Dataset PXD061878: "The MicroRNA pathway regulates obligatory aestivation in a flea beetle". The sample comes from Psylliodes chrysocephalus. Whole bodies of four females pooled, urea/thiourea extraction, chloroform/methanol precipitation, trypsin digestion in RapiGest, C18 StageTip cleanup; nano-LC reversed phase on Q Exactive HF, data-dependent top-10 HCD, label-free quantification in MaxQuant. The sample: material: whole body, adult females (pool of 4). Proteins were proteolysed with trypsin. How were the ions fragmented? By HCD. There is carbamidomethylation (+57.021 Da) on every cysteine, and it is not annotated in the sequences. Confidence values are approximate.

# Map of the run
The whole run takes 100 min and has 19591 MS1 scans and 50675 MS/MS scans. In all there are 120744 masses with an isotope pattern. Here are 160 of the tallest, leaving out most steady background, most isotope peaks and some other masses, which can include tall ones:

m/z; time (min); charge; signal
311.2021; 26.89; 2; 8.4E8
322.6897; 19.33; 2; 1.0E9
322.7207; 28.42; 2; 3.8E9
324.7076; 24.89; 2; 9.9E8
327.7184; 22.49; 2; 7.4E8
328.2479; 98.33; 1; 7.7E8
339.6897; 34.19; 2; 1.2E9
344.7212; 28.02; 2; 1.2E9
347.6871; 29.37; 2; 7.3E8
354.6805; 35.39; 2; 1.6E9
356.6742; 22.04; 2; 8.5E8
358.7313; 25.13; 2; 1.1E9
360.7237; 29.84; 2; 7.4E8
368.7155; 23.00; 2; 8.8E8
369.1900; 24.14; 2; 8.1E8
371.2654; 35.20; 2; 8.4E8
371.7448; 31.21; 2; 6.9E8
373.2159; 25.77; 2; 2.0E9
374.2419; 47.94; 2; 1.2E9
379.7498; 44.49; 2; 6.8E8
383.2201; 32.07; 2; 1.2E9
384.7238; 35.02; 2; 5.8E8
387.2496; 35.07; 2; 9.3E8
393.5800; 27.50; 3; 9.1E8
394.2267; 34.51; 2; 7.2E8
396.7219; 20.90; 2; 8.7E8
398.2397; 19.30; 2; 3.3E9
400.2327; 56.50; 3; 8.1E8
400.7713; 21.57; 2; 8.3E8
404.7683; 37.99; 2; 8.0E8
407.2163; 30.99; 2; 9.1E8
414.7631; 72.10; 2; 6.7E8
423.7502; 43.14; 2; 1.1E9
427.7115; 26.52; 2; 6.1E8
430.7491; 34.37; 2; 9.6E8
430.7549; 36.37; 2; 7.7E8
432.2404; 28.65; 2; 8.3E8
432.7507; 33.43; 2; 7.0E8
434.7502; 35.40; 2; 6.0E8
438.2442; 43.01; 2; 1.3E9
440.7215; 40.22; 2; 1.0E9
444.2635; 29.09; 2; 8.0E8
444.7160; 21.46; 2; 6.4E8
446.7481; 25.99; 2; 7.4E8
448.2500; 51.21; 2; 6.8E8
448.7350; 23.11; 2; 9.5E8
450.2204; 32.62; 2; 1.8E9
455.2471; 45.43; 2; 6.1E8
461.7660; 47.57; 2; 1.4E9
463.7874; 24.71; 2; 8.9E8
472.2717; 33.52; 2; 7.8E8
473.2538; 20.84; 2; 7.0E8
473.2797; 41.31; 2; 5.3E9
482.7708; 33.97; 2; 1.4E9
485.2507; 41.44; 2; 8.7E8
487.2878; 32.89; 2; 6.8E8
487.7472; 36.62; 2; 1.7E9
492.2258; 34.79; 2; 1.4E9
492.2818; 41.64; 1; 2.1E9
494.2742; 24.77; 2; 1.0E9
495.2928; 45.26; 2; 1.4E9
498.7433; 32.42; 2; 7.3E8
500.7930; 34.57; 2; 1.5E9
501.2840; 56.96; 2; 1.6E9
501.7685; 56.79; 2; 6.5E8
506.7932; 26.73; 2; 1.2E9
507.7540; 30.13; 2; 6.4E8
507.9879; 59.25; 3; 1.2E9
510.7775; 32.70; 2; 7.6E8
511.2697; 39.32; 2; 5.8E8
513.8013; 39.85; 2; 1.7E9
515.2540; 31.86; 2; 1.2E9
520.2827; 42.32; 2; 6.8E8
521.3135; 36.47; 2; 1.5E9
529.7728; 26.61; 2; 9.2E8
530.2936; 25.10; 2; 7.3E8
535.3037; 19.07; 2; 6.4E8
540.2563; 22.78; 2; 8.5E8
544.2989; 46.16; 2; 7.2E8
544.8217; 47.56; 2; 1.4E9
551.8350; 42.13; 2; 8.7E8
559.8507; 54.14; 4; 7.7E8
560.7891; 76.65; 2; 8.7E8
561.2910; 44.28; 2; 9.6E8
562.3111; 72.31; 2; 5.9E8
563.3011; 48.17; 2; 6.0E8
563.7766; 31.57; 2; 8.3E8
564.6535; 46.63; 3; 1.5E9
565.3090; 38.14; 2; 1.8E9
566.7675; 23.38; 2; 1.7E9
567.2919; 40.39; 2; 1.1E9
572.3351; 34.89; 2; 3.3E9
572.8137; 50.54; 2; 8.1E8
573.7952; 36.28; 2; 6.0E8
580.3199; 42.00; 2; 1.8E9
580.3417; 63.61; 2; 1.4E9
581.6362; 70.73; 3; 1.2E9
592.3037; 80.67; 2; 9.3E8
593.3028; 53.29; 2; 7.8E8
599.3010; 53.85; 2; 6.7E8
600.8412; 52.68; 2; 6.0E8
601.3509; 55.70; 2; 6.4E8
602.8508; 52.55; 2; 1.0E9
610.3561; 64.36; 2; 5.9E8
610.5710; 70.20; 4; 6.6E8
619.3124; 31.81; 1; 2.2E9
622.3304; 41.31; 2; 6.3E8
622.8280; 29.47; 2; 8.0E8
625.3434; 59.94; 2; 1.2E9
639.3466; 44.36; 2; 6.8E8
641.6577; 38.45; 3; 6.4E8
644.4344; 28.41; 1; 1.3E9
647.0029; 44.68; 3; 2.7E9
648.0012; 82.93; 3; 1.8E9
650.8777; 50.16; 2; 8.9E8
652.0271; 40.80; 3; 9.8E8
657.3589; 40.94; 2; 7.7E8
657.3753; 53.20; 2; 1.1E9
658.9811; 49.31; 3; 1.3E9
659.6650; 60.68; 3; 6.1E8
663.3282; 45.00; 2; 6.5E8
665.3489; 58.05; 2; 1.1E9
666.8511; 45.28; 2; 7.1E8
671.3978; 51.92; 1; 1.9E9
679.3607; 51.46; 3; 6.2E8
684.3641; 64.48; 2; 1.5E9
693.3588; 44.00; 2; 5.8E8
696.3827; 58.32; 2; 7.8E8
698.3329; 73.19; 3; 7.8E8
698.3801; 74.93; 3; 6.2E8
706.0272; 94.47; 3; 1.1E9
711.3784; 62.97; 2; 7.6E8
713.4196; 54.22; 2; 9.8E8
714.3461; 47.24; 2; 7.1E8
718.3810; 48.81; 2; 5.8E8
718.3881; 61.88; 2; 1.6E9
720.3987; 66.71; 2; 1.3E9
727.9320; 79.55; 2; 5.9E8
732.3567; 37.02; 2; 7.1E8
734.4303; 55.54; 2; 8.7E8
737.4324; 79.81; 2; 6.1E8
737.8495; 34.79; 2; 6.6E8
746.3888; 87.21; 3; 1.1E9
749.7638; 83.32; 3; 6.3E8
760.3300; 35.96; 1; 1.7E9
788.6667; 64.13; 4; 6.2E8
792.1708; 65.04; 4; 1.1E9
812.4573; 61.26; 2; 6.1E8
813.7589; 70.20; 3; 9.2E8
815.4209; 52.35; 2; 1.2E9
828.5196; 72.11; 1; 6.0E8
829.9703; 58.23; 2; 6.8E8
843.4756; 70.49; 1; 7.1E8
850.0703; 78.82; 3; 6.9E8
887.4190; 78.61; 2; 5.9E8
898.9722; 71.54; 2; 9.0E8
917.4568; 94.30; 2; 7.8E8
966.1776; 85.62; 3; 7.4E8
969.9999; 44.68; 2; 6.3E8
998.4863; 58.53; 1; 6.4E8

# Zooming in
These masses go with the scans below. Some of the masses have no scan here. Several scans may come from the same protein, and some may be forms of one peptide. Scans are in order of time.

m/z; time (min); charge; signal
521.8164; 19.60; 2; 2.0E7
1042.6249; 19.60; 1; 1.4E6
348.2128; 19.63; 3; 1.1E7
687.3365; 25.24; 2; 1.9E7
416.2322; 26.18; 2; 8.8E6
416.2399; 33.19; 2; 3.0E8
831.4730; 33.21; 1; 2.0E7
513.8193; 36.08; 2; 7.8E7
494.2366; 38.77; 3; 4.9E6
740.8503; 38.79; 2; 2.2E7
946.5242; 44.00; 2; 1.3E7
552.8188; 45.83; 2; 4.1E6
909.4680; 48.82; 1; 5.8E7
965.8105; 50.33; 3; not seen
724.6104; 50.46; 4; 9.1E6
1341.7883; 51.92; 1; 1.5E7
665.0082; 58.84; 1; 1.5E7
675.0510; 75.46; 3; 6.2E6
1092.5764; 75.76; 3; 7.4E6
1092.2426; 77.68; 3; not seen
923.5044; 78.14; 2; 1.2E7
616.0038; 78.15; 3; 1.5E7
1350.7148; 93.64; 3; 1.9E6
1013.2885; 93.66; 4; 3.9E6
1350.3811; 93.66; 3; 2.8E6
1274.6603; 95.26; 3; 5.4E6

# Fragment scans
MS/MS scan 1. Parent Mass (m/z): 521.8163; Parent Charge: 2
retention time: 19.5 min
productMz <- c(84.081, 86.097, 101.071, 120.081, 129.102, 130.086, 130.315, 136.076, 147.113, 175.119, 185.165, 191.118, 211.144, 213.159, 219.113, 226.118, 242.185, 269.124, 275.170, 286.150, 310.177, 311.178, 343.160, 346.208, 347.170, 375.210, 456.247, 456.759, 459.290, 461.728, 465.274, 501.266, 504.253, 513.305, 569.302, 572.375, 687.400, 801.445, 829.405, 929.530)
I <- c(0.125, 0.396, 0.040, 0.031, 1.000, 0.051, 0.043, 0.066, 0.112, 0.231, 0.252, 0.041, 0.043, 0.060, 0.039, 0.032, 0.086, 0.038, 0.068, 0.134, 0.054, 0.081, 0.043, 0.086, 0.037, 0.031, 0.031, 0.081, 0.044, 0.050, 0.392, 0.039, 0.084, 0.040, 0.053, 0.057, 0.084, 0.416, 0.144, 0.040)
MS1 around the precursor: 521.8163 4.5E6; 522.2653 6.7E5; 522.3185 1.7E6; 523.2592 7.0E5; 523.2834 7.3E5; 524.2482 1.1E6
Match: KILNDLQAK, 90%
From: Uncharacterized protein (PSYICH_LOCUS15556, A0A9P0DBP1)
Peak assignments:
| m/z | ion |
|---|---|
| 129.102 | y1-H2O |
| 801.445 | y7 |
| 86.097 | imm. L/I |
| 84.081 | imm. K-NH3 |
| 147.113 | y1 |
| 242.185 | b2 |
| 346.208 | y3 |
| 130.086 | y1-NH3 |
| 459.290 | y4 |
| 343.160 | int(LND) |
| 513.305 | precursor-NH3²⁺ |
| 101.071 | imm. Q |
| 456.247 | int(ILND) |

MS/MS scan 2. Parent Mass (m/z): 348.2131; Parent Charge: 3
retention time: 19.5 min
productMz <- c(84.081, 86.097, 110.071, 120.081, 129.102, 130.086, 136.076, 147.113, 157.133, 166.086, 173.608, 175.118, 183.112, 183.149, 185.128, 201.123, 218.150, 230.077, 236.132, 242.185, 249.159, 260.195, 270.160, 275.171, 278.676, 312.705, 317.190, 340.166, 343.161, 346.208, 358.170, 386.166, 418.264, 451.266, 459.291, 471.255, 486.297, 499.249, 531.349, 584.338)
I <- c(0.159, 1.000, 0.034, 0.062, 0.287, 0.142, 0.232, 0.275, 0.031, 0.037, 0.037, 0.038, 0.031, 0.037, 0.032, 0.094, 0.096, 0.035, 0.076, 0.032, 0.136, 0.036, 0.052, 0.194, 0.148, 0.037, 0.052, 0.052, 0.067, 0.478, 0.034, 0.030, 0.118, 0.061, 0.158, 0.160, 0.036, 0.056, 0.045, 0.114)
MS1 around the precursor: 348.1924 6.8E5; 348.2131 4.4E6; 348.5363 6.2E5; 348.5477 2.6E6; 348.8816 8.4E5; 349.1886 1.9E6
Same neutral mass as scan 1, at another charge and at about the same time. The peaks in common include scan 1's b2, y1, y3 and y4.
Match: KILNDLQAK, 99%
From: Uncharacterized protein (PSYICH_LOCUS15556, A0A9P0DBP1)
Peak assignments:
| m/z | ion |
|---|---|
| 86.097 | imm. L/I |
| 346.208 | y3 |
| 129.102 | y1-H2O |
| 147.113 | y1 |
| 84.081 | imm. K-NH3 |
| 459.291 | y4 |
| 130.086 | y1-NH3 |
| 584.338 | b5 |
| 218.150 | y2 |
| 201.123 | y2-NH3 |
| 343.161 | int(LND) |
| 173.608 | y3²⁺ |
| 230.077 | int(ND) |
| 242.185 | b2 |

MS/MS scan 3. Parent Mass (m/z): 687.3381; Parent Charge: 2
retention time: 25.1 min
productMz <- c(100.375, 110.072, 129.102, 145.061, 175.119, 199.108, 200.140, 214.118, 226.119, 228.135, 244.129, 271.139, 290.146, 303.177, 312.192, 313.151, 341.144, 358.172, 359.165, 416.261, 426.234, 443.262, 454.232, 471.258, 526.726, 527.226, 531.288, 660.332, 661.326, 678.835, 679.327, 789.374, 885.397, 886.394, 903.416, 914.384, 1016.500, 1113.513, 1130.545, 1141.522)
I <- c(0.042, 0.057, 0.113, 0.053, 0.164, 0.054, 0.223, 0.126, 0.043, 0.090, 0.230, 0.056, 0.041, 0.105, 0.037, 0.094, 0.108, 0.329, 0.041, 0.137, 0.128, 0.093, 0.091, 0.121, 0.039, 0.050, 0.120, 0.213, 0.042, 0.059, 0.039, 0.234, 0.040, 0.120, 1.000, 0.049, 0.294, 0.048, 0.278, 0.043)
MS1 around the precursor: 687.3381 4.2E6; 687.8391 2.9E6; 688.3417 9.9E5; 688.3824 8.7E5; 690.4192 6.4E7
Match: SGVNINEEDIQR, 99%
From: Luciferin 4-monooxygenase (PSYICH_LOCUS7509, A0A9P0CUF8)
Peak assignments:
| m/z | ion |
|---|---|
| 903.416 | y7 |
| 358.172 | b4 |
| 1016.500 | y8 |
| 1130.545 | y9 |
| 789.374 | y6 |
| 244.129 | b3 |
| 200.140 | int(NI-CO) |
| 660.332 | y5 |
| 175.119 | y1 |
| 416.261 | y3 |
| 214.118 | int(VN) |
| 471.258 | b5 |
| 886.394 | y7-NH3 |
| 531.288 | y4 |
| 341.144 | b4-NH3 |
| 303.177 | y2 |
| 443.262 | a5 |
| 454.232 | b5-NH3 |
| 228.135 | int(NI) |
| 271.139 | int(GVN) |
| 145.061 | b2 |
| 1113.513 | y9-NH3 |
| 226.119 | b3-H2O |

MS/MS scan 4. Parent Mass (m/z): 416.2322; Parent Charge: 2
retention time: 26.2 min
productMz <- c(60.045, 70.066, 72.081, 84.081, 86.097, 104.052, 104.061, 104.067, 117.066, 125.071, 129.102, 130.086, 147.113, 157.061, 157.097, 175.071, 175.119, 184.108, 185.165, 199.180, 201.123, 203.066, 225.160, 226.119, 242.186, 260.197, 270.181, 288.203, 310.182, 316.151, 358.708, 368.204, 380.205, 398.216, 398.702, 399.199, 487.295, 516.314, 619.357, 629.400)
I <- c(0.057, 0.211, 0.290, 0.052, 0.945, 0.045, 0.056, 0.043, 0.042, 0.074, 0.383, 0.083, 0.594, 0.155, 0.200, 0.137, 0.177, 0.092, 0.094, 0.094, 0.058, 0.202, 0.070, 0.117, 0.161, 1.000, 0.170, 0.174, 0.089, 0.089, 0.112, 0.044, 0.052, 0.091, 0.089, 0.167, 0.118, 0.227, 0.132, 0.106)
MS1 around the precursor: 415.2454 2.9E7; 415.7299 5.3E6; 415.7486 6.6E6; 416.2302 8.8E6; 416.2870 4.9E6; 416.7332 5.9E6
Match: SDLVEIR, 85%
From: 60S acidic ribosomal protein P0 (PSYICH_LOCUS5513, A0A9P0CLX2)
Peak assignments:
| m/z | ion |
|---|---|
| 86.097 | imm. L/I |
| 72.081 | imm. V |
| 516.314 | y4 |
| 203.066 | b2 |
| 175.119 | y1 |
| 288.203 | y2 |
| 175.071 | a2 |
| 629.400 | y5 |
| 316.151 | b3 |
| 60.045 | a1 |

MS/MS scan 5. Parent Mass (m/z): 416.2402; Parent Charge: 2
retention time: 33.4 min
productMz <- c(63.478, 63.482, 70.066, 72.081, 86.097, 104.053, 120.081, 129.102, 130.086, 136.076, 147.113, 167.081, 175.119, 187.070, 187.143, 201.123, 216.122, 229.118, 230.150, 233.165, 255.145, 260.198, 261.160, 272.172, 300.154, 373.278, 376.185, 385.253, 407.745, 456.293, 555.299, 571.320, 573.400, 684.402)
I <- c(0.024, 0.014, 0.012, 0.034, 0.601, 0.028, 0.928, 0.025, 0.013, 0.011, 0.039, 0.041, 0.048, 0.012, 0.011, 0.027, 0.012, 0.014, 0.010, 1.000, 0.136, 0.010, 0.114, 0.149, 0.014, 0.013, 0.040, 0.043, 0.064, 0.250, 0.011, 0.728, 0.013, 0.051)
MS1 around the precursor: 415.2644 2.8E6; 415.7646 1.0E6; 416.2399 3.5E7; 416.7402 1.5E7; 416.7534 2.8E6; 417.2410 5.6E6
Match: FIDAIPR, 99%
From: Luciferin 4-monooxygenase (PSYICH_LOCUS7509, A0A9P0CUF8)
Peak assignments:
| m/z | ion |
|---|---|
| 233.165 | a2 |
| 120.081 | imm. F |
| 571.320 | y5 |
| 86.097 | imm. L/I |
| 456.293 | y4 |
| 272.172 | y2 |
| 255.145 | y2-NH3 |
| 261.160 | b2 |
| 684.402 | y6 |
| 175.119 | y1 |
| 385.253 | y3 |
| 376.185 | b3 |
| 201.123 | int(ID-CO) |
| 300.154 | int(IDA) |
| 229.118 | int(ID) |
| 70.066 | imm. P |
| 187.070 | int(DA) |

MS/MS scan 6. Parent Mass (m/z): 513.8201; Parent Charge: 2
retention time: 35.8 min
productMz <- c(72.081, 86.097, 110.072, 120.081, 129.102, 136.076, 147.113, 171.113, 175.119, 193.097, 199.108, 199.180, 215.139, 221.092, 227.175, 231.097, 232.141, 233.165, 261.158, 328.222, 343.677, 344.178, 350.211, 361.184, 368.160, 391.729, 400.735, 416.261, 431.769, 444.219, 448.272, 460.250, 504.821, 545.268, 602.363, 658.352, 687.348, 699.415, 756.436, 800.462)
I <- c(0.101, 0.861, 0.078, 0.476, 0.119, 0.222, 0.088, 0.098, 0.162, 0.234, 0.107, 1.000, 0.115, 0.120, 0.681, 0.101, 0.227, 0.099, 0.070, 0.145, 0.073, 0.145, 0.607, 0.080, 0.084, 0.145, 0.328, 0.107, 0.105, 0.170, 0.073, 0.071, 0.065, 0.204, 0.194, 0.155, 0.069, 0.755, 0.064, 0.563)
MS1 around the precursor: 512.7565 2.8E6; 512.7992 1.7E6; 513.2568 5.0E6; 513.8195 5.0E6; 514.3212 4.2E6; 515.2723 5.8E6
Match: LITPSVLQR, 99%
From: 40S ribosomal protein S6 (PSYICH_LOCUS12529, A0A9P0GI41)
Peak assignments:
| m/z | ion |
|---|---|
| 199.180 | a2 |
| 86.097 | imm. L/I |
| 699.415 | y6 |
| 227.175 | b2 |
| 350.211 | y6²⁺ |
| 800.462 | y7 |
| 400.735 | y7²⁺ |
| 602.363 | y5 |
| 175.119 | y1 |
| 328.222 | b3 |
| 391.729 | y7-H2O²⁺ |
| 215.139 | int(IT) |
| 416.261 | y3 |
| 199.108 | int(TP) |
| 72.081 | imm. V |
| 171.113 | int(TP-CO) |
| 448.272 | y8-H2O²⁺ |

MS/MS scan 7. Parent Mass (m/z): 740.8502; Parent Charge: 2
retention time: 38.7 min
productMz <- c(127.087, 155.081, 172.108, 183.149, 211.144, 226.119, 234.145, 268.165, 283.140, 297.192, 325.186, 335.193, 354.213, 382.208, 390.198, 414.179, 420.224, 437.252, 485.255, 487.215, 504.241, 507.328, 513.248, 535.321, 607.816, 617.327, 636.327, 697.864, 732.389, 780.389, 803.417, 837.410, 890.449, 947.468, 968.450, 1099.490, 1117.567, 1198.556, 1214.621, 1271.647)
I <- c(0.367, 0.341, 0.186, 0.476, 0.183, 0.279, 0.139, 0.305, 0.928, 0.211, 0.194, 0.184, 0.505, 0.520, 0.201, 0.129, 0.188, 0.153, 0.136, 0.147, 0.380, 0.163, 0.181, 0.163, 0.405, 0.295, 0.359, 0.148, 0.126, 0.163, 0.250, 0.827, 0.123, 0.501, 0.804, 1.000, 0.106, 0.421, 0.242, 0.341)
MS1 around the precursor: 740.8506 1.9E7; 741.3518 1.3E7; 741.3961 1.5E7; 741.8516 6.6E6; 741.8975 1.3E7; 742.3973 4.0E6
Match: GPQVMMGYLNNEK, 99%
From: Luciferin 4-monooxygenase (PSYICH_LOCUS7509, A0A9P0CUF8)
Peak assignments:
| m/z | ion |
|---|---|
| 1099.490 | y9 |
| 283.140 | b3 |
| 837.410 | y7 |
| 968.450 | y8 |
| 382.208 | b4 |
| 354.213 | a4 |
| 1198.556 | y10 |
| 504.241 | y4 |
| 127.087 | a2 |
| 155.081 | b2 |
| 617.327 | y5 |
| 226.119 | int(PQ) |
| 390.198 | y3 |
| 325.186 | int(PQV) |
| 513.248 | b5 |
| 780.389 | y6 |
| 487.215 | y4-NH3 |
| 485.255 | a5 |

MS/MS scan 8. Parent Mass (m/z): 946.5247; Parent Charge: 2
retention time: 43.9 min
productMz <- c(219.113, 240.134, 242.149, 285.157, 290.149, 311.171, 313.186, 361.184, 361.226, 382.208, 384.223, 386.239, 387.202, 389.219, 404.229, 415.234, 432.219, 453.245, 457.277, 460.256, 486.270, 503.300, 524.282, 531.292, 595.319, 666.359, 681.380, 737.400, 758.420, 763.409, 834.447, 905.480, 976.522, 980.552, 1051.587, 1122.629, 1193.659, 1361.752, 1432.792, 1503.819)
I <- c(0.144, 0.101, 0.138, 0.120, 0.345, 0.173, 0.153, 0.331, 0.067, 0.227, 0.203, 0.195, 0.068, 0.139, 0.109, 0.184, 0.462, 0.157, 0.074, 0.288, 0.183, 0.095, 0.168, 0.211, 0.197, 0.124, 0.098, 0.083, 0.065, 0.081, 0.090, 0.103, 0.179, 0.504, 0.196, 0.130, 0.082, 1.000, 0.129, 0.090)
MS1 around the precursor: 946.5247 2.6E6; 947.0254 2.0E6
Match: FAAVAAPAAAAPAAAAAAAPAAK, 99%
From: 60S acidic ribosomal protein P0 (PSYICH_LOCUS5513, A0A9P0CLX2)
Peak assignments:
| m/z | ion |
|---|---|
| 1361.752 | y17 |
| 980.552 | y12 |
| 290.149 | b3 |
| 460.256 | b5 |
| 382.208 | int(PAAAA) |
| 531.292 | b6 |
| 1051.587 | y13 |
| 386.239 | y4 |
| 311.171 | int(AAPA) |
| 453.245 | int(PAAAAA) |
| 313.186 | int(AAVA) |
| 219.113 | b2 |
| 389.219 | b4 |
| 242.149 | int(AAV) |
| 1122.629 | y14 |
| 1432.792 | y18 |
| 285.157 | int(AAAA) |
| 240.134 | int(AAP) |
| 681.380 | y17²⁺ |
| 503.300 | a6 |
| 1503.819 | y19 |
| 1193.659 | y15 |
| 457.277 | y5 |
| 361.226 | a4 |

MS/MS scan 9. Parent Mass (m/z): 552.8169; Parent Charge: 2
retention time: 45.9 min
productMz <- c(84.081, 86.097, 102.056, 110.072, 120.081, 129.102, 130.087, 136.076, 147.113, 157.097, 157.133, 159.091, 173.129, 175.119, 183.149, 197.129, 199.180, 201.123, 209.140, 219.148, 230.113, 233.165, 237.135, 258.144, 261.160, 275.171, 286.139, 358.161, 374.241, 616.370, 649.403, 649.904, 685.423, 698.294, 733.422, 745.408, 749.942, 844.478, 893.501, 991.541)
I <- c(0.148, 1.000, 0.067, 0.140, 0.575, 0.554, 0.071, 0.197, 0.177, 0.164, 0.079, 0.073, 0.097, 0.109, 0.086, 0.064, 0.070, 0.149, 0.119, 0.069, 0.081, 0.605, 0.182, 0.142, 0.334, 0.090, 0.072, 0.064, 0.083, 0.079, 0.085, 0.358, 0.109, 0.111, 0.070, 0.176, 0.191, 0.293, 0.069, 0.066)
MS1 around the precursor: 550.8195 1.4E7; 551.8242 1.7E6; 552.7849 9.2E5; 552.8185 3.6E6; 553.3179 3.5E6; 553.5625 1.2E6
Match: LFVEEIVQK, 99%
From: SAP domain-containing protein (PSYICH_LOCUS12887, A0A9P0GE46)
Peak assignments:
| m/z | ion |
|---|---|
| 86.097 | imm. L/I |
| 233.165 | a2 |
| 120.081 | imm. F |
| 129.102 | y1-H2O |
| 261.160 | b2 |
| 844.478 | y7 |
| 147.113 | y1 |
| 745.408 | y6 |
| 84.081 | imm. K-NH3 |
| 258.144 | y2-NH3 |
| 275.171 | y2 |
| 374.241 | y3 |
| 616.370 | y5 |
| 130.087 | y1-NH3 |
| 102.056 | imm. E |
| 991.541 | y8 |
| 358.161 | int(VEE) |

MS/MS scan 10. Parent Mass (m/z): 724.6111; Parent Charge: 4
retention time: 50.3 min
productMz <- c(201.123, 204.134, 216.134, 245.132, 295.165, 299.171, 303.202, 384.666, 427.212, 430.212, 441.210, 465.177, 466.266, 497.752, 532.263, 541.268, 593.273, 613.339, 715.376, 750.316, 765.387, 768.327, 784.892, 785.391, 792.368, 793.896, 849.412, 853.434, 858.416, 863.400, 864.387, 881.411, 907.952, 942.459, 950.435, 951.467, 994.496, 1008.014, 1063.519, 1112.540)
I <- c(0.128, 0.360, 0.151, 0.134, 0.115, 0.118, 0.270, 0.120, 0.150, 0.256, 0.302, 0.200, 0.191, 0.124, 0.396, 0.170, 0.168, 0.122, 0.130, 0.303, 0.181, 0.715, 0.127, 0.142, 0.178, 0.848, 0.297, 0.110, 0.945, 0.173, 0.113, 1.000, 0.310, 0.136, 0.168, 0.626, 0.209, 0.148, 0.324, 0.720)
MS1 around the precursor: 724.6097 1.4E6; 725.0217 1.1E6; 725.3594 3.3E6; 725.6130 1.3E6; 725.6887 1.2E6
Match: NQHESTALLSVEGTTSKPESWFYVGK, 99%
From: Large ribosomal subunit protein eL33 (PSYICH_LOCUS9454, A0A9P0GG42)
Peak assignments:
| m/z | ion |
|---|---|
| 881.411 | b8 |
| 858.416 | y15²⁺ |
| 793.896 | y14²⁺ |
| 1112.540 | y9 |
| 768.327 | b7 |
| 951.467 | y17²⁺ |
| 532.263 | b10-H2O²⁺ |
| 204.134 | y2 |
| 1063.519 | b10-H2O |
| 907.952 | y16²⁺ |
| 750.316 | b7-H2O |
| 441.210 | b8²⁺ |
| 849.412 | y15-H2O²⁺ |
| 303.202 | y3 |
| 994.496 | b9 |
| 466.266 | y4 |
| 765.387 | y13²⁺ |
| 863.400 | b8-H2O |
| 541.268 | b10²⁺ |
| 216.134 | int(SK) |
| 1008.014 | y18²⁺ |
| 785.391 | y14-NH3²⁺ |
| 942.459 | y17-H2O²⁺ |
| 201.123 | int(LS) |
| 497.752 | b9²⁺ |
| 613.339 | y5 |
| 384.666 | b7²⁺ |
| 864.387 | b8-NH3 |

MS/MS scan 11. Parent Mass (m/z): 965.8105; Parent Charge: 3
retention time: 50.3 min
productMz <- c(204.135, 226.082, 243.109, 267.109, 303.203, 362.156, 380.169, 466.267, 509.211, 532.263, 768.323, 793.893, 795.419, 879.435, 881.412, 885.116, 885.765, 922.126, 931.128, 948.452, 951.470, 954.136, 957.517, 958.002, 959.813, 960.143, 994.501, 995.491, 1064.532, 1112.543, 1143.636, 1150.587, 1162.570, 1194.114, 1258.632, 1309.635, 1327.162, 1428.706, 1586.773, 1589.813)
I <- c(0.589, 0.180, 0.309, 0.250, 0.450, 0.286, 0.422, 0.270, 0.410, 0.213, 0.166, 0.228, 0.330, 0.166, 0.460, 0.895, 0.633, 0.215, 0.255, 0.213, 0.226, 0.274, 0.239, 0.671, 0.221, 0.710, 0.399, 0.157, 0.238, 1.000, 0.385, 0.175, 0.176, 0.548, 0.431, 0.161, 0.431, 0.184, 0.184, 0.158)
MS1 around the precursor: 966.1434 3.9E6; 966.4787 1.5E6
Same neutral mass as scan 10, at another charge and at about the same time. Recurring here: scan 10's b8, b9, y2, y3, y4, y9, y14²⁺ and y17²⁺.
Match: NQHESTALLSVEGTTSKPESWFYVGK, 99%
From: Large ribosomal subunit protein eL33 (PSYICH_LOCUS9454, A0A9P0GG42)
Peak assignments:
| m/z | ion |
|---|---|
| 1112.543 | y9 |
| 885.116 | y24³⁺ |
| 960.143 | precursor-NH3³⁺ |
| 204.135 | y2 |
| 1194.114 | y22²⁺ |
| 881.412 | b8 |
| 303.203 | y3 |
| 1327.162 | y24²⁺ |
| 1258.632 | y23²⁺ |
| 380.169 | b3 |
| 509.211 | b4 |
| 994.501 | b9 |
| 243.109 | b2 |
| 362.156 | b3-H2O |
| 466.267 | y4 |
| 267.109 | int(HE) |
| 793.893 | y14²⁺ |
| 951.470 | y17²⁺ |
| 959.813 | precursor-H2O³⁺ |
| 532.263 | b10-H2O²⁺ |
| 1586.773 | y14 |
| 1428.706 | y12 |
| 226.082 | b2-NH3 |
| 1150.587 | y21²⁺ |
| 768.323 | b7 |
| 1309.635 | b12 |

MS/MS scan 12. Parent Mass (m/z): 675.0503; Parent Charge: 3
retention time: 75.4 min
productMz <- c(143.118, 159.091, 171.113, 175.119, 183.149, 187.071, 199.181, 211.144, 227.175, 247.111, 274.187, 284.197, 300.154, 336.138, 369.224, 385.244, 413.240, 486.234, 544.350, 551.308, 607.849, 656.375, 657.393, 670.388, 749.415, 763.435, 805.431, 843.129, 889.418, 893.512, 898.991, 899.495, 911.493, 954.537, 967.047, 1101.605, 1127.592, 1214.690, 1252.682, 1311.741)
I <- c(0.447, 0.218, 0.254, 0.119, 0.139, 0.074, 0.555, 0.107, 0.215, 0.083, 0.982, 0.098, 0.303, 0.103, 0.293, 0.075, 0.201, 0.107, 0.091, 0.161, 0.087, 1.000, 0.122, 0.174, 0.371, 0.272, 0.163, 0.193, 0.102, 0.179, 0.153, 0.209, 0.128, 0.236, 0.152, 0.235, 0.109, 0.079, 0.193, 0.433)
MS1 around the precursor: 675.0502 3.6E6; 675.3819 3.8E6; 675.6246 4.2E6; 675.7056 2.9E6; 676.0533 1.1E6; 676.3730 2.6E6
Match: ILGELWPLFGGELTKPPR, 99%
From: ATP-binding cassette sub-family D member 3 (PSYICH_LOCUS3571, A0A9P0G7I1)
Peak assignments:
| m/z | ion |
|---|---|
| 656.375 | y12²⁺ |
| 199.181 | a2 |
| 143.118 | int(LG-CO) |
| 1311.741 | y12 |
| 749.415 | y13²⁺ |
| 300.154 | int(LGE) |
| 369.224 | y3 |
| 171.113 | int(LG) |
| 954.537 | y9 |
| 1101.605 | y10 |
| 159.091 | imm. W |
| 227.175 | b2 |
| 899.495 | y16²⁺+i |
| 413.240 | b4 |
| 551.308 | y10²⁺ |
| 898.991 | y16²⁺ |
| 183.149 | int(PL-CO) |
| 175.119 | y1 |
| 486.234 | int(GELW) |
| 211.144 | int(PL) |
| 284.197 | b3 |
| 607.849 | y11²⁺ |
| 1214.690 | y11 |
| 385.244 | a4 |
| 187.071 | int(GE) |

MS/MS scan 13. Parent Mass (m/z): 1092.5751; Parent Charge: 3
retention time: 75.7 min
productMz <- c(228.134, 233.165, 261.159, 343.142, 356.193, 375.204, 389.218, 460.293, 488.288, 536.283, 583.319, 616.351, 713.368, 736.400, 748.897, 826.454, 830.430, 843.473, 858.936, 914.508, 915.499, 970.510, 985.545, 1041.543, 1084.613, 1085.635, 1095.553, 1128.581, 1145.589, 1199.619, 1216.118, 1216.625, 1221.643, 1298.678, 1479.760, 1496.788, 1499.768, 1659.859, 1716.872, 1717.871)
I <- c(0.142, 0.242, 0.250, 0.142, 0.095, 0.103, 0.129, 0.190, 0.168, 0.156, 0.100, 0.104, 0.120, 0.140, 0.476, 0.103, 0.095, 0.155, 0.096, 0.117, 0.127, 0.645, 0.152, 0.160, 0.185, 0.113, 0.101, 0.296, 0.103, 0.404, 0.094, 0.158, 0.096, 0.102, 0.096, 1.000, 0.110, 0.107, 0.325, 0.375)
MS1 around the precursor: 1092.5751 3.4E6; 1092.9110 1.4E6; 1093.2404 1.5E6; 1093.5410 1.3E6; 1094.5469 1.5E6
Match: FLAGVQNLAAVCLSIGYPTVASAPHSIANGFK with an M+2 precursor, 99%
From: 60S acidic ribosomal protein P0 (PSYICH_LOCUS5513, A0A9P0CLX2)
Peak assignments:
| m/z | ion |
|---|---|
| 1496.788 | y15 |
| 970.510 | y9 |
| 748.897 | y15²⁺ |
| 1199.619 | y12 |
| 1717.871 | y17+i |
| 1716.872 | y17 |
| 1128.581 | y11 |
| 261.159 | b2 |
| 233.165 | a2 |
| 460.293 | a5 |
| 1084.613 | b11 |
| 488.288 | b5 |
| 1041.543 | y10 |
| 1216.625 | y24²⁺+i |
| 536.283 | y5 |
| 843.473 | b8 |
| 985.545 | b10 |
| 228.134 | int(VQ) |
| 736.400 | y7 |
| 389.218 | b4 |
| 713.368 | b7-NH3 |
| 914.508 | b9 |
| 1659.859 | y16 |
| 616.351 | b6 |
| 826.454 | b8-NH3 |
| 1298.678 | y13 |
| 1095.553 | y21²⁺ |
| 858.936 | y17²⁺ |
| 1479.760 | y15-NH3 |
| 356.193 | int(QNL) |
| 830.430 | y16²⁺ |
| 1216.118 | y24²⁺ |

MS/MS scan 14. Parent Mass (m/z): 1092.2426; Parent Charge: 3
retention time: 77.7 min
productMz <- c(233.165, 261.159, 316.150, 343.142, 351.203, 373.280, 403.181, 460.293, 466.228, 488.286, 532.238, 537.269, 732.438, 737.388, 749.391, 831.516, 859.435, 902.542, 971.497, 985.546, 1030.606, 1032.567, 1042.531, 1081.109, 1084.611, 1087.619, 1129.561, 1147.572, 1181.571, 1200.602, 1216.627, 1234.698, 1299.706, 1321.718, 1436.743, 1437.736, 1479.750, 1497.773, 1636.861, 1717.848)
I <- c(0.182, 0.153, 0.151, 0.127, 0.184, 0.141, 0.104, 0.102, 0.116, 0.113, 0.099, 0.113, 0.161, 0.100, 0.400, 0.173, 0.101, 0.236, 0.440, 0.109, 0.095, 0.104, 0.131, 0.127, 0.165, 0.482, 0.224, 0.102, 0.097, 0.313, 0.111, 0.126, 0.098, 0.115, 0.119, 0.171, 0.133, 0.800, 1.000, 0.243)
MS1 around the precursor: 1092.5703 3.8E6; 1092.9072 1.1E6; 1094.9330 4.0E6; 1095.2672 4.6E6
Match: FLAGVQNLAAVCLSIGYPTVASAPHSIAN(+0.98)GFK, 90%
From: 60S acidic ribosomal protein P0 (PSYICH_LOCUS5513, A0A9P0CLX2)
Peak assignments:
| m/z | ion |
|---|---|
| 1497.773 | y15 |
| 971.497 | y9 |
| 749.391 | y15²⁺ |
| 1200.602 | y12 |
| 1717.848 | y17 |
| 1129.561 | y11 |
| 351.203 | y3 |
| 233.165 | a2 |
| 1084.611 | b11 |
| 261.159 | b2 |
| 1479.750 | y15-H2O |
| 1042.531 | y10 |
| 466.228 | y4 |
| 537.269 | y5 |
| 488.286 | b5 |
| 1216.627 | y24²⁺ |
| 985.546 | b10 |
| 460.293 | a5 |
| 859.435 | y17²⁺ |
| 737.388 | y7 |

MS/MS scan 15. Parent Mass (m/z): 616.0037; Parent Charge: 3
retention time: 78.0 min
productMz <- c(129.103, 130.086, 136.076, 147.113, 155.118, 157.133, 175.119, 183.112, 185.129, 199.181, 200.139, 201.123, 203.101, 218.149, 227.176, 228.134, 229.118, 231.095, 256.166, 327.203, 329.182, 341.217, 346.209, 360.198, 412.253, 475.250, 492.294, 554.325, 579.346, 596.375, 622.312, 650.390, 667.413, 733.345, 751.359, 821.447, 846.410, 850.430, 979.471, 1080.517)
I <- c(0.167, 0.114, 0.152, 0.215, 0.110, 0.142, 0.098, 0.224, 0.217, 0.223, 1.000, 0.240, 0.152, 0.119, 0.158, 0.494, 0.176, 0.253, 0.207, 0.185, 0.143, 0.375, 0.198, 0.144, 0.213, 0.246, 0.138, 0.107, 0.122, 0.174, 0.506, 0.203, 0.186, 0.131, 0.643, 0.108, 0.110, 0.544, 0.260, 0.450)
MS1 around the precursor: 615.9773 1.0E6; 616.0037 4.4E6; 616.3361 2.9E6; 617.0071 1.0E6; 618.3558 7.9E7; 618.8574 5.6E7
Match: NLLALAAVTEVEFEQAK, 99%
From: 60S acidic ribosomal protein P0 (PSYICH_LOCUS5513, A0A9P0CLX2)
Peak assignments:
| m/z | ion |
|---|---|
| 200.139 | a2 |
| 751.359 | y6 |
| 850.430 | y7 |
| 622.312 | y5 |
| 228.134 | b2 |
| 1080.517 | y9 |
| 341.217 | b3 |
| 979.471 | y8 |
| 231.095 | int(TE) |
| 475.250 | y4 |
| 201.123 | y2-NH3 |
| 199.181 | int(LL-CO) |
| 185.129 | int(LA) |
| 147.113 | y1 |
| 412.253 | b4 |
| 256.166 | int(ALA) |
| 650.390 | b7-NH3 |
| 346.209 | y3 |
| 667.413 | b7 |
| 327.203 | int(ALAA) |
| 229.118 | int(EV) |
| 596.375 | b6 |
| 129.103 | y1-H2O |
| 227.176 | int(LL) |
| 203.101 | int(TE-CO) |
| 329.182 | y3-NH3 |
| 157.133 | int(LA-CO) |
| 733.345 | y6-H2O |
| 579.346 | b6-NH3 |
| 218.149 | y2 |
| 130.086 | y1-NH3 |

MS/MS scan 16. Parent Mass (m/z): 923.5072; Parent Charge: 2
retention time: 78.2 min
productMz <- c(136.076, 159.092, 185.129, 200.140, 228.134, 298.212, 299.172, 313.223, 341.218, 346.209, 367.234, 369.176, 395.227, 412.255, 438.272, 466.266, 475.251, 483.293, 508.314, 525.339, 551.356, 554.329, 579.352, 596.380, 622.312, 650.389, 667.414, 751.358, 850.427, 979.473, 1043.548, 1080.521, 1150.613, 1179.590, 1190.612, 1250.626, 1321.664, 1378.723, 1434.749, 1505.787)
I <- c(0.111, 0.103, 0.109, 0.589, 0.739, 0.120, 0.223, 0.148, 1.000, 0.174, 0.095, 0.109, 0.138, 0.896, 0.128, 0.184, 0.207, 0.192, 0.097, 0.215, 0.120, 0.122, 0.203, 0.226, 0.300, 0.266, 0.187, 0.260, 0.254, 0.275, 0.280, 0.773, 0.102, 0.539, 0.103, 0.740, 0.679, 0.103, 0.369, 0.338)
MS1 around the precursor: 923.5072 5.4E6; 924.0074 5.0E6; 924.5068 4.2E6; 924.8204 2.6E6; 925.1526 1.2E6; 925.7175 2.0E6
The same neutral mass as scan 15, at another charge and at about the same time. Recurring here: scan 15's b6, b7, y3, y4, y6, y7, y8 and y9.
Match: NLLALAAVTEVEFEQAK, 90%
From: 60S acidic ribosomal protein P0 (PSYICH_LOCUS5513, A0A9P0CLX2)
Peak assignments:
| m/z | ion |
|---|---|
| 341.218 | b3 |
| 412.255 | b4 |
| 1080.521 | y9 |
| 1250.626 | y11 |
| 228.134 | b2 |
| 1321.664 | y12 |
| 200.140 | a2 |
| 1179.590 | y10 |
| 1434.749 | y13 |
| 1505.787 | y14 |
| 979.473 | y8 |
| 650.389 | b7-NH3 |
| 751.358 | y6 |
| 850.427 | y7 |
| 596.380 | b6 |
| 525.339 | b5 |
| 475.251 | y4 |
| 579.352 | b6-NH3 |
| 667.414 | b7 |
| 346.209 | y3 |
| 313.223 | a3 |
| 395.227 | b4-NH3 |
| 298.212 | int(LLA) |
| 185.129 | int(LA) |
| 508.314 | b5-NH3 |

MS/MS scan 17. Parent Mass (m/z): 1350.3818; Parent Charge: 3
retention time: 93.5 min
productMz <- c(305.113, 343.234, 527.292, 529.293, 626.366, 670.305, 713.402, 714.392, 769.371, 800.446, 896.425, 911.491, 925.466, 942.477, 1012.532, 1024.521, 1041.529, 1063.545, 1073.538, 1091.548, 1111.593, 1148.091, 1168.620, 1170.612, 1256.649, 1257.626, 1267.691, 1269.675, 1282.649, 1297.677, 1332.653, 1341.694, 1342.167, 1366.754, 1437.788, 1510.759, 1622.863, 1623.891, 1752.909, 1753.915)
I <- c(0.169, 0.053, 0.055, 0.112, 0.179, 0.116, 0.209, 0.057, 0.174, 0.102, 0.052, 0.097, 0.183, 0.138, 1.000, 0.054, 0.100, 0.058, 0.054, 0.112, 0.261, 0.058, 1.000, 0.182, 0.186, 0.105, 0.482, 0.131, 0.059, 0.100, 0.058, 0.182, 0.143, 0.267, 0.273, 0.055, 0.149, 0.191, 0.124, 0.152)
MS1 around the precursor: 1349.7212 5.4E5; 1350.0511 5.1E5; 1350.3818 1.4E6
Match: VKGNQVSPTELENLIMEIEGITDVAVVGVPDSLAGEVPK with an M+2 precursor, 98%
From: Luciferin 4-monooxygenase (PSYICH_LOCUS7509, A0A9P0CUF8)
Peak assignments:
| m/z | ion |
|---|---|
| 1012.532 | y10 |
| 1168.620 | y12 |
| 1267.691 | y13 |
| 1437.788 | y15 |
| 1366.754 | y14 |
| 1111.593 | y11 |
| 713.402 | b7 |
| 626.366 | b6 |
| 1753.915 | b16 |
| 1622.863 | b15 |
| 1269.675 | y25²⁺ |
| 1752.909 | y18 |
| 529.293 | y5 |
| 1091.548 | b20²⁺ |
| 800.446 | y8 |
| 911.491 | b9 |
| 1282.649 | b12 |
| 1148.091 | b21²⁺ |
| 1332.653 | b25-NH3²⁺ |
| 527.292 | b5 |
| 343.234 | y3 |

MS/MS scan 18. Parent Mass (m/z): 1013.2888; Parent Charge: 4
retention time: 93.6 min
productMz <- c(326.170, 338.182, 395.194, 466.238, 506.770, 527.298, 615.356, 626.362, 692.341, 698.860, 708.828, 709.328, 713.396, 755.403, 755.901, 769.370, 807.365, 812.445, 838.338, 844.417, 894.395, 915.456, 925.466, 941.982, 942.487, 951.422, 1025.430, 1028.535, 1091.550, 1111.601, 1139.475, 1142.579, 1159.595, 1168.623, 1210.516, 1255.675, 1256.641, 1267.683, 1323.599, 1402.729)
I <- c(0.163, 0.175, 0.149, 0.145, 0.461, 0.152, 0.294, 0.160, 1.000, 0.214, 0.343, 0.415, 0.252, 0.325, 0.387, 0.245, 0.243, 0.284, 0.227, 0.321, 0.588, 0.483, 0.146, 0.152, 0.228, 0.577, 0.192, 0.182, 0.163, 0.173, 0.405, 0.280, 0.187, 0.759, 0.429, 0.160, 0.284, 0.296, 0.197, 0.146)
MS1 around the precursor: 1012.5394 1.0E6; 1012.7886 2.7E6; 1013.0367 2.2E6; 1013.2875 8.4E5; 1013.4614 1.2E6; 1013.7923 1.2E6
Match: VKGNQVSPTELENLIMEIEGITDVAVVGVPDSLAGEVPK with an M+3 precursor, 90%
From: Luciferin 4-monooxygenase (PSYICH_LOCUS7509, A0A9P0CUF8)
Peak assignments:
| m/z | ion |
|---|---|
| 1168.623 | y12 |
| 506.770 | y10²⁺ |
| 755.901 | b14²⁺+i |
| 755.403 | b14²⁺ |
| 1267.683 | y13 |
| 713.396 | b7 |
| 942.487 | b17²⁺+i |
| 698.860 | b13²⁺ |
| 1111.601 | y11 |
| 326.170 | int(EVP) |
| 1091.550 | b20²⁺ |
| 626.362 | b6 |
| 527.298 | b5 |
| 941.982 | b17²⁺ |

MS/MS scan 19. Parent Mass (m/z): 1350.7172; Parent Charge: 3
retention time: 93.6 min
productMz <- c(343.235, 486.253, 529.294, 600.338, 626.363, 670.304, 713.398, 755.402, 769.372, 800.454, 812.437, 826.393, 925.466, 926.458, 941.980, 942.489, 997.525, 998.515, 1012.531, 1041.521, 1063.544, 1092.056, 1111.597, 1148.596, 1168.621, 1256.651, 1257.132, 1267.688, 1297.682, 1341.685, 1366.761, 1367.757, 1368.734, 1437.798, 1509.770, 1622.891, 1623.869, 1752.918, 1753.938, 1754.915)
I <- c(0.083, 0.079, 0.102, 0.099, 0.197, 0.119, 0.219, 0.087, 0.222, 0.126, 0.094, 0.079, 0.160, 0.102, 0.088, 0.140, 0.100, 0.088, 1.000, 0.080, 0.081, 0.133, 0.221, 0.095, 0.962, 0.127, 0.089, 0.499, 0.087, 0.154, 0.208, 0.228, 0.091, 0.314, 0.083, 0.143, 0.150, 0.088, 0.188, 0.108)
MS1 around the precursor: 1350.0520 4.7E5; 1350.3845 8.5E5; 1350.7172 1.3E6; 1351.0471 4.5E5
Match: VKGNQVSPTELENLIMEIEGITDVAVVGVPDSLAGEVPK with an M+3 precursor, 60%; alternatively VKGNQVSPTELEN(+0.98)LIMEIEGITDVAVVGVPDSLAGEVPK with an M+2 precursor, 30%
A deamidated peptide is hard to tell from a heavier isotope of the unmodified one.
From: Luciferin 4-monooxygenase (PSYICH_LOCUS7509, A0A9P0CUF8)
Peak assignments (best match):
| m/z | ion |
|---|---|
| 1012.531 | y10 |
| 1168.621 | y12 |
| 1267.688 | y13 |
| 1437.798 | y15 |
| 1367.757 | y14+i |
| 1111.597 | y11 |
| 713.398 | b7 |
| 1366.761 | y14 |
| 626.363 | b6 |
| 1753.938 | b16 |
| 1622.891 | b15 |
| 942.489 | b17²⁺+i |
| 800.454 | y8 |
| 529.294 | y5 |
| 600.338 | y6 |
| 998.515 | b18²⁺ |
| 1752.918 | y18 |
| 941.980 | b17²⁺ |
| 755.402 | b14²⁺ |
| 343.235 | y3 |
| 1509.770 | b14 |

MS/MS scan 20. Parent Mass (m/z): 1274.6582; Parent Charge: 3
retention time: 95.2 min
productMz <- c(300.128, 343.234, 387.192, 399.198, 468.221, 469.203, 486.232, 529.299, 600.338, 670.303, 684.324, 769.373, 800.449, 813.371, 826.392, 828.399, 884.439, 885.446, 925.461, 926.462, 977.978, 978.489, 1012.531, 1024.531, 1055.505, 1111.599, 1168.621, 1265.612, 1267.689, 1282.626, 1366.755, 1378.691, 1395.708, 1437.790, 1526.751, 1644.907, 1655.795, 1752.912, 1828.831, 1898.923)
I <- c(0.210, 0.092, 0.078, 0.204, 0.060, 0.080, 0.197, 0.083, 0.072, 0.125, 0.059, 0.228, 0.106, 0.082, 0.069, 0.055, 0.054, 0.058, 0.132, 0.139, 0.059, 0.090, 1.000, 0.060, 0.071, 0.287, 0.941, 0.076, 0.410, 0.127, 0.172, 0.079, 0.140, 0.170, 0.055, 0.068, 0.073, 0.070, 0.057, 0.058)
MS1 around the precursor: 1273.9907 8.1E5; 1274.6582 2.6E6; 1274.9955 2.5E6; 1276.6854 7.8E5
Match: GNQVSPTELENLIMEIEGITDVAVVGVPDSLAGEVPK with an M+2 precursor, 99%
From: Luciferin 4-monooxygenase (PSYICH_LOCUS7509, A0A9P0CUF8)
Peak assignments:
| m/z | ion |
|---|---|
| 1012.531 | y10 |
| 1168.621 | y12 |
| 1267.689 | y13 |
| 1111.599 | y11 |
| 300.128 | b3 |
| 399.198 | b4 |
| 486.232 | b5 |
| 1366.755 | y14 |
| 1437.790 | y15 |
| 1395.708 | b13 |
| 926.462 | b9 |
| 1282.626 | b12 |
| 800.449 | y8 |
| 343.234 | y3 |
| 529.299 | y5 |
| 813.371 | b8 |
| 469.203 | b5-NH3 |
| 1378.691 | b13-NH3 |
| 1265.612 | b12-NH3 |
| 1655.795 | b15 |
| 600.338 | y6 |
| 1055.505 | b10 |
| 468.221 | b5-H2O |
| 684.324 | b7 |
| 1526.751 | b14 |

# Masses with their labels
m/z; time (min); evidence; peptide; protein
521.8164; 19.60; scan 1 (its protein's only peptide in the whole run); KILNDLQAK; Uncharacterized protein (A0A9P0DBP1) (rests on one peptide)
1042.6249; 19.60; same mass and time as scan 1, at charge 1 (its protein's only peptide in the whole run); KILNDLQAK; Uncharacterized protein (A0A9P0DBP1) (rests on one peptide)
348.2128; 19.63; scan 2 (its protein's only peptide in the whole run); KILNDLQAK; Uncharacterized protein (A0A9P0DBP1) (rests on one peptide)
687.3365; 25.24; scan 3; SGVNINEEDIQR; Luciferin 4-monooxygenase (A0A9P0CUF8)
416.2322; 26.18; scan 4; SDLVEIR; 60S acidic ribosomal protein P0 (A0A9P0CLX2)
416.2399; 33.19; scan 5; FIDAIPR; Luciferin 4-monooxygenase (A0A9P0CUF8)
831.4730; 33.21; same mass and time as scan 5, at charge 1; FIDAIPR; Luciferin 4-monooxygenase (A0A9P0CUF8)
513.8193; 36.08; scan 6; LITPSVLQR; 40S ribosomal protein S6 (A0A9P0GI41)
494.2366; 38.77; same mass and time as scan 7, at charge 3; GPQVMMGYLNNEK; Luciferin 4-monooxygenase (A0A9P0CUF8)
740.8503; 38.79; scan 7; GPQVMMGYLNNEK; Luciferin 4-monooxygenase (A0A9P0CUF8)
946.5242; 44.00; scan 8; FAAVAAPAAAAPAAAAAAAPAAK; 60S acidic ribosomal protein P0 (A0A9P0CLX2)
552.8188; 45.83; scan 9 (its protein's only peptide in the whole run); LFVEEIVQK; SAP domain-containing protein (A0A9P0GE46) (rests on one peptide)
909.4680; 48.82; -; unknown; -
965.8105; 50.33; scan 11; NQHESTALLSVEGTTSKPESWFYVGK; Large ribosomal subunit protein eL33 (A0A9P0GG42)
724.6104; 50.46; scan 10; NQHESTALLSVEGTTSKPESWFYVGK; Large ribosomal subunit protein eL33 (A0A9P0GG42)
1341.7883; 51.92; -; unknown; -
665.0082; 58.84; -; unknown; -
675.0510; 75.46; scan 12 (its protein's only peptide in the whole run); ILGELWPLFGGELTKPPR; ATP-binding cassette sub-family D member 3 (A0A9P0G7I1) (rests on one peptide)
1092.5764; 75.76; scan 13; FLAGVQNLAAVCLSIGYPTVASAPHSIANGFK with an M+2 precursor; 60S acidic ribosomal protein P0 (A0A9P0CLX2)
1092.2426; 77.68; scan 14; FLAGVQNLAAVCLSIGYPTVASAPHSIAN(+0.98)GFK; 60S acidic ribosomal protein P0 (A0A9P0CLX2)
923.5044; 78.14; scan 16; NLLALAAVTEVEFEQAK; 60S acidic ribosomal protein P0 (A0A9P0CLX2)
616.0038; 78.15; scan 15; NLLALAAVTEVEFEQAK; 60S acidic ribosomal protein P0 (A0A9P0CLX2)
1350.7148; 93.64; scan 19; VKGNQVSPTELENLIMEIEGITDVAVVGVPDSLAGEVPK with an M+3 precursor (uncertain); Luciferin 4-monooxygenase (A0A9P0CUF8)
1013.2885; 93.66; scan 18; VKGNQVSPTELENLIMEIEGITDVAVVGVPDSLAGEVPK with an M+3 precursor; Luciferin 4-monooxygenase (A0A9P0CUF8)
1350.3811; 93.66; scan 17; VKGNQVSPTELENLIMEIEGITDVAVVGVPDSLAGEVPK with an M+2 precursor; Luciferin 4-monooxygenase (A0A9P0CUF8)
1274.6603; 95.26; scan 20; GNQVSPTELENLIMEIEGITDVAVVGVPDSLAGEVPK with an M+2 precursor; Luciferin 4-monooxygenase (A0A9P0CUF8)

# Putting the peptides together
- Scans 3, 5, 7, 17, 18, 19 and 20: 5 peptides of Luciferin 4-monooxygenase (PSYICH_LOCUS7509, A0A9P0CUF8). These scans cover residues 452-464, 502-540, 547-558 and 576-582 of its 597 residues.
- Scans 4, 8, 13, 14, 15 and 16: 4 peptides of 60S acidic ribosomal protein P0 (PSYICH_LOCUS5513, A0A9P0CLX2). These scans cover residues 93-99, 215-263 and 275-297 of its 317 residues.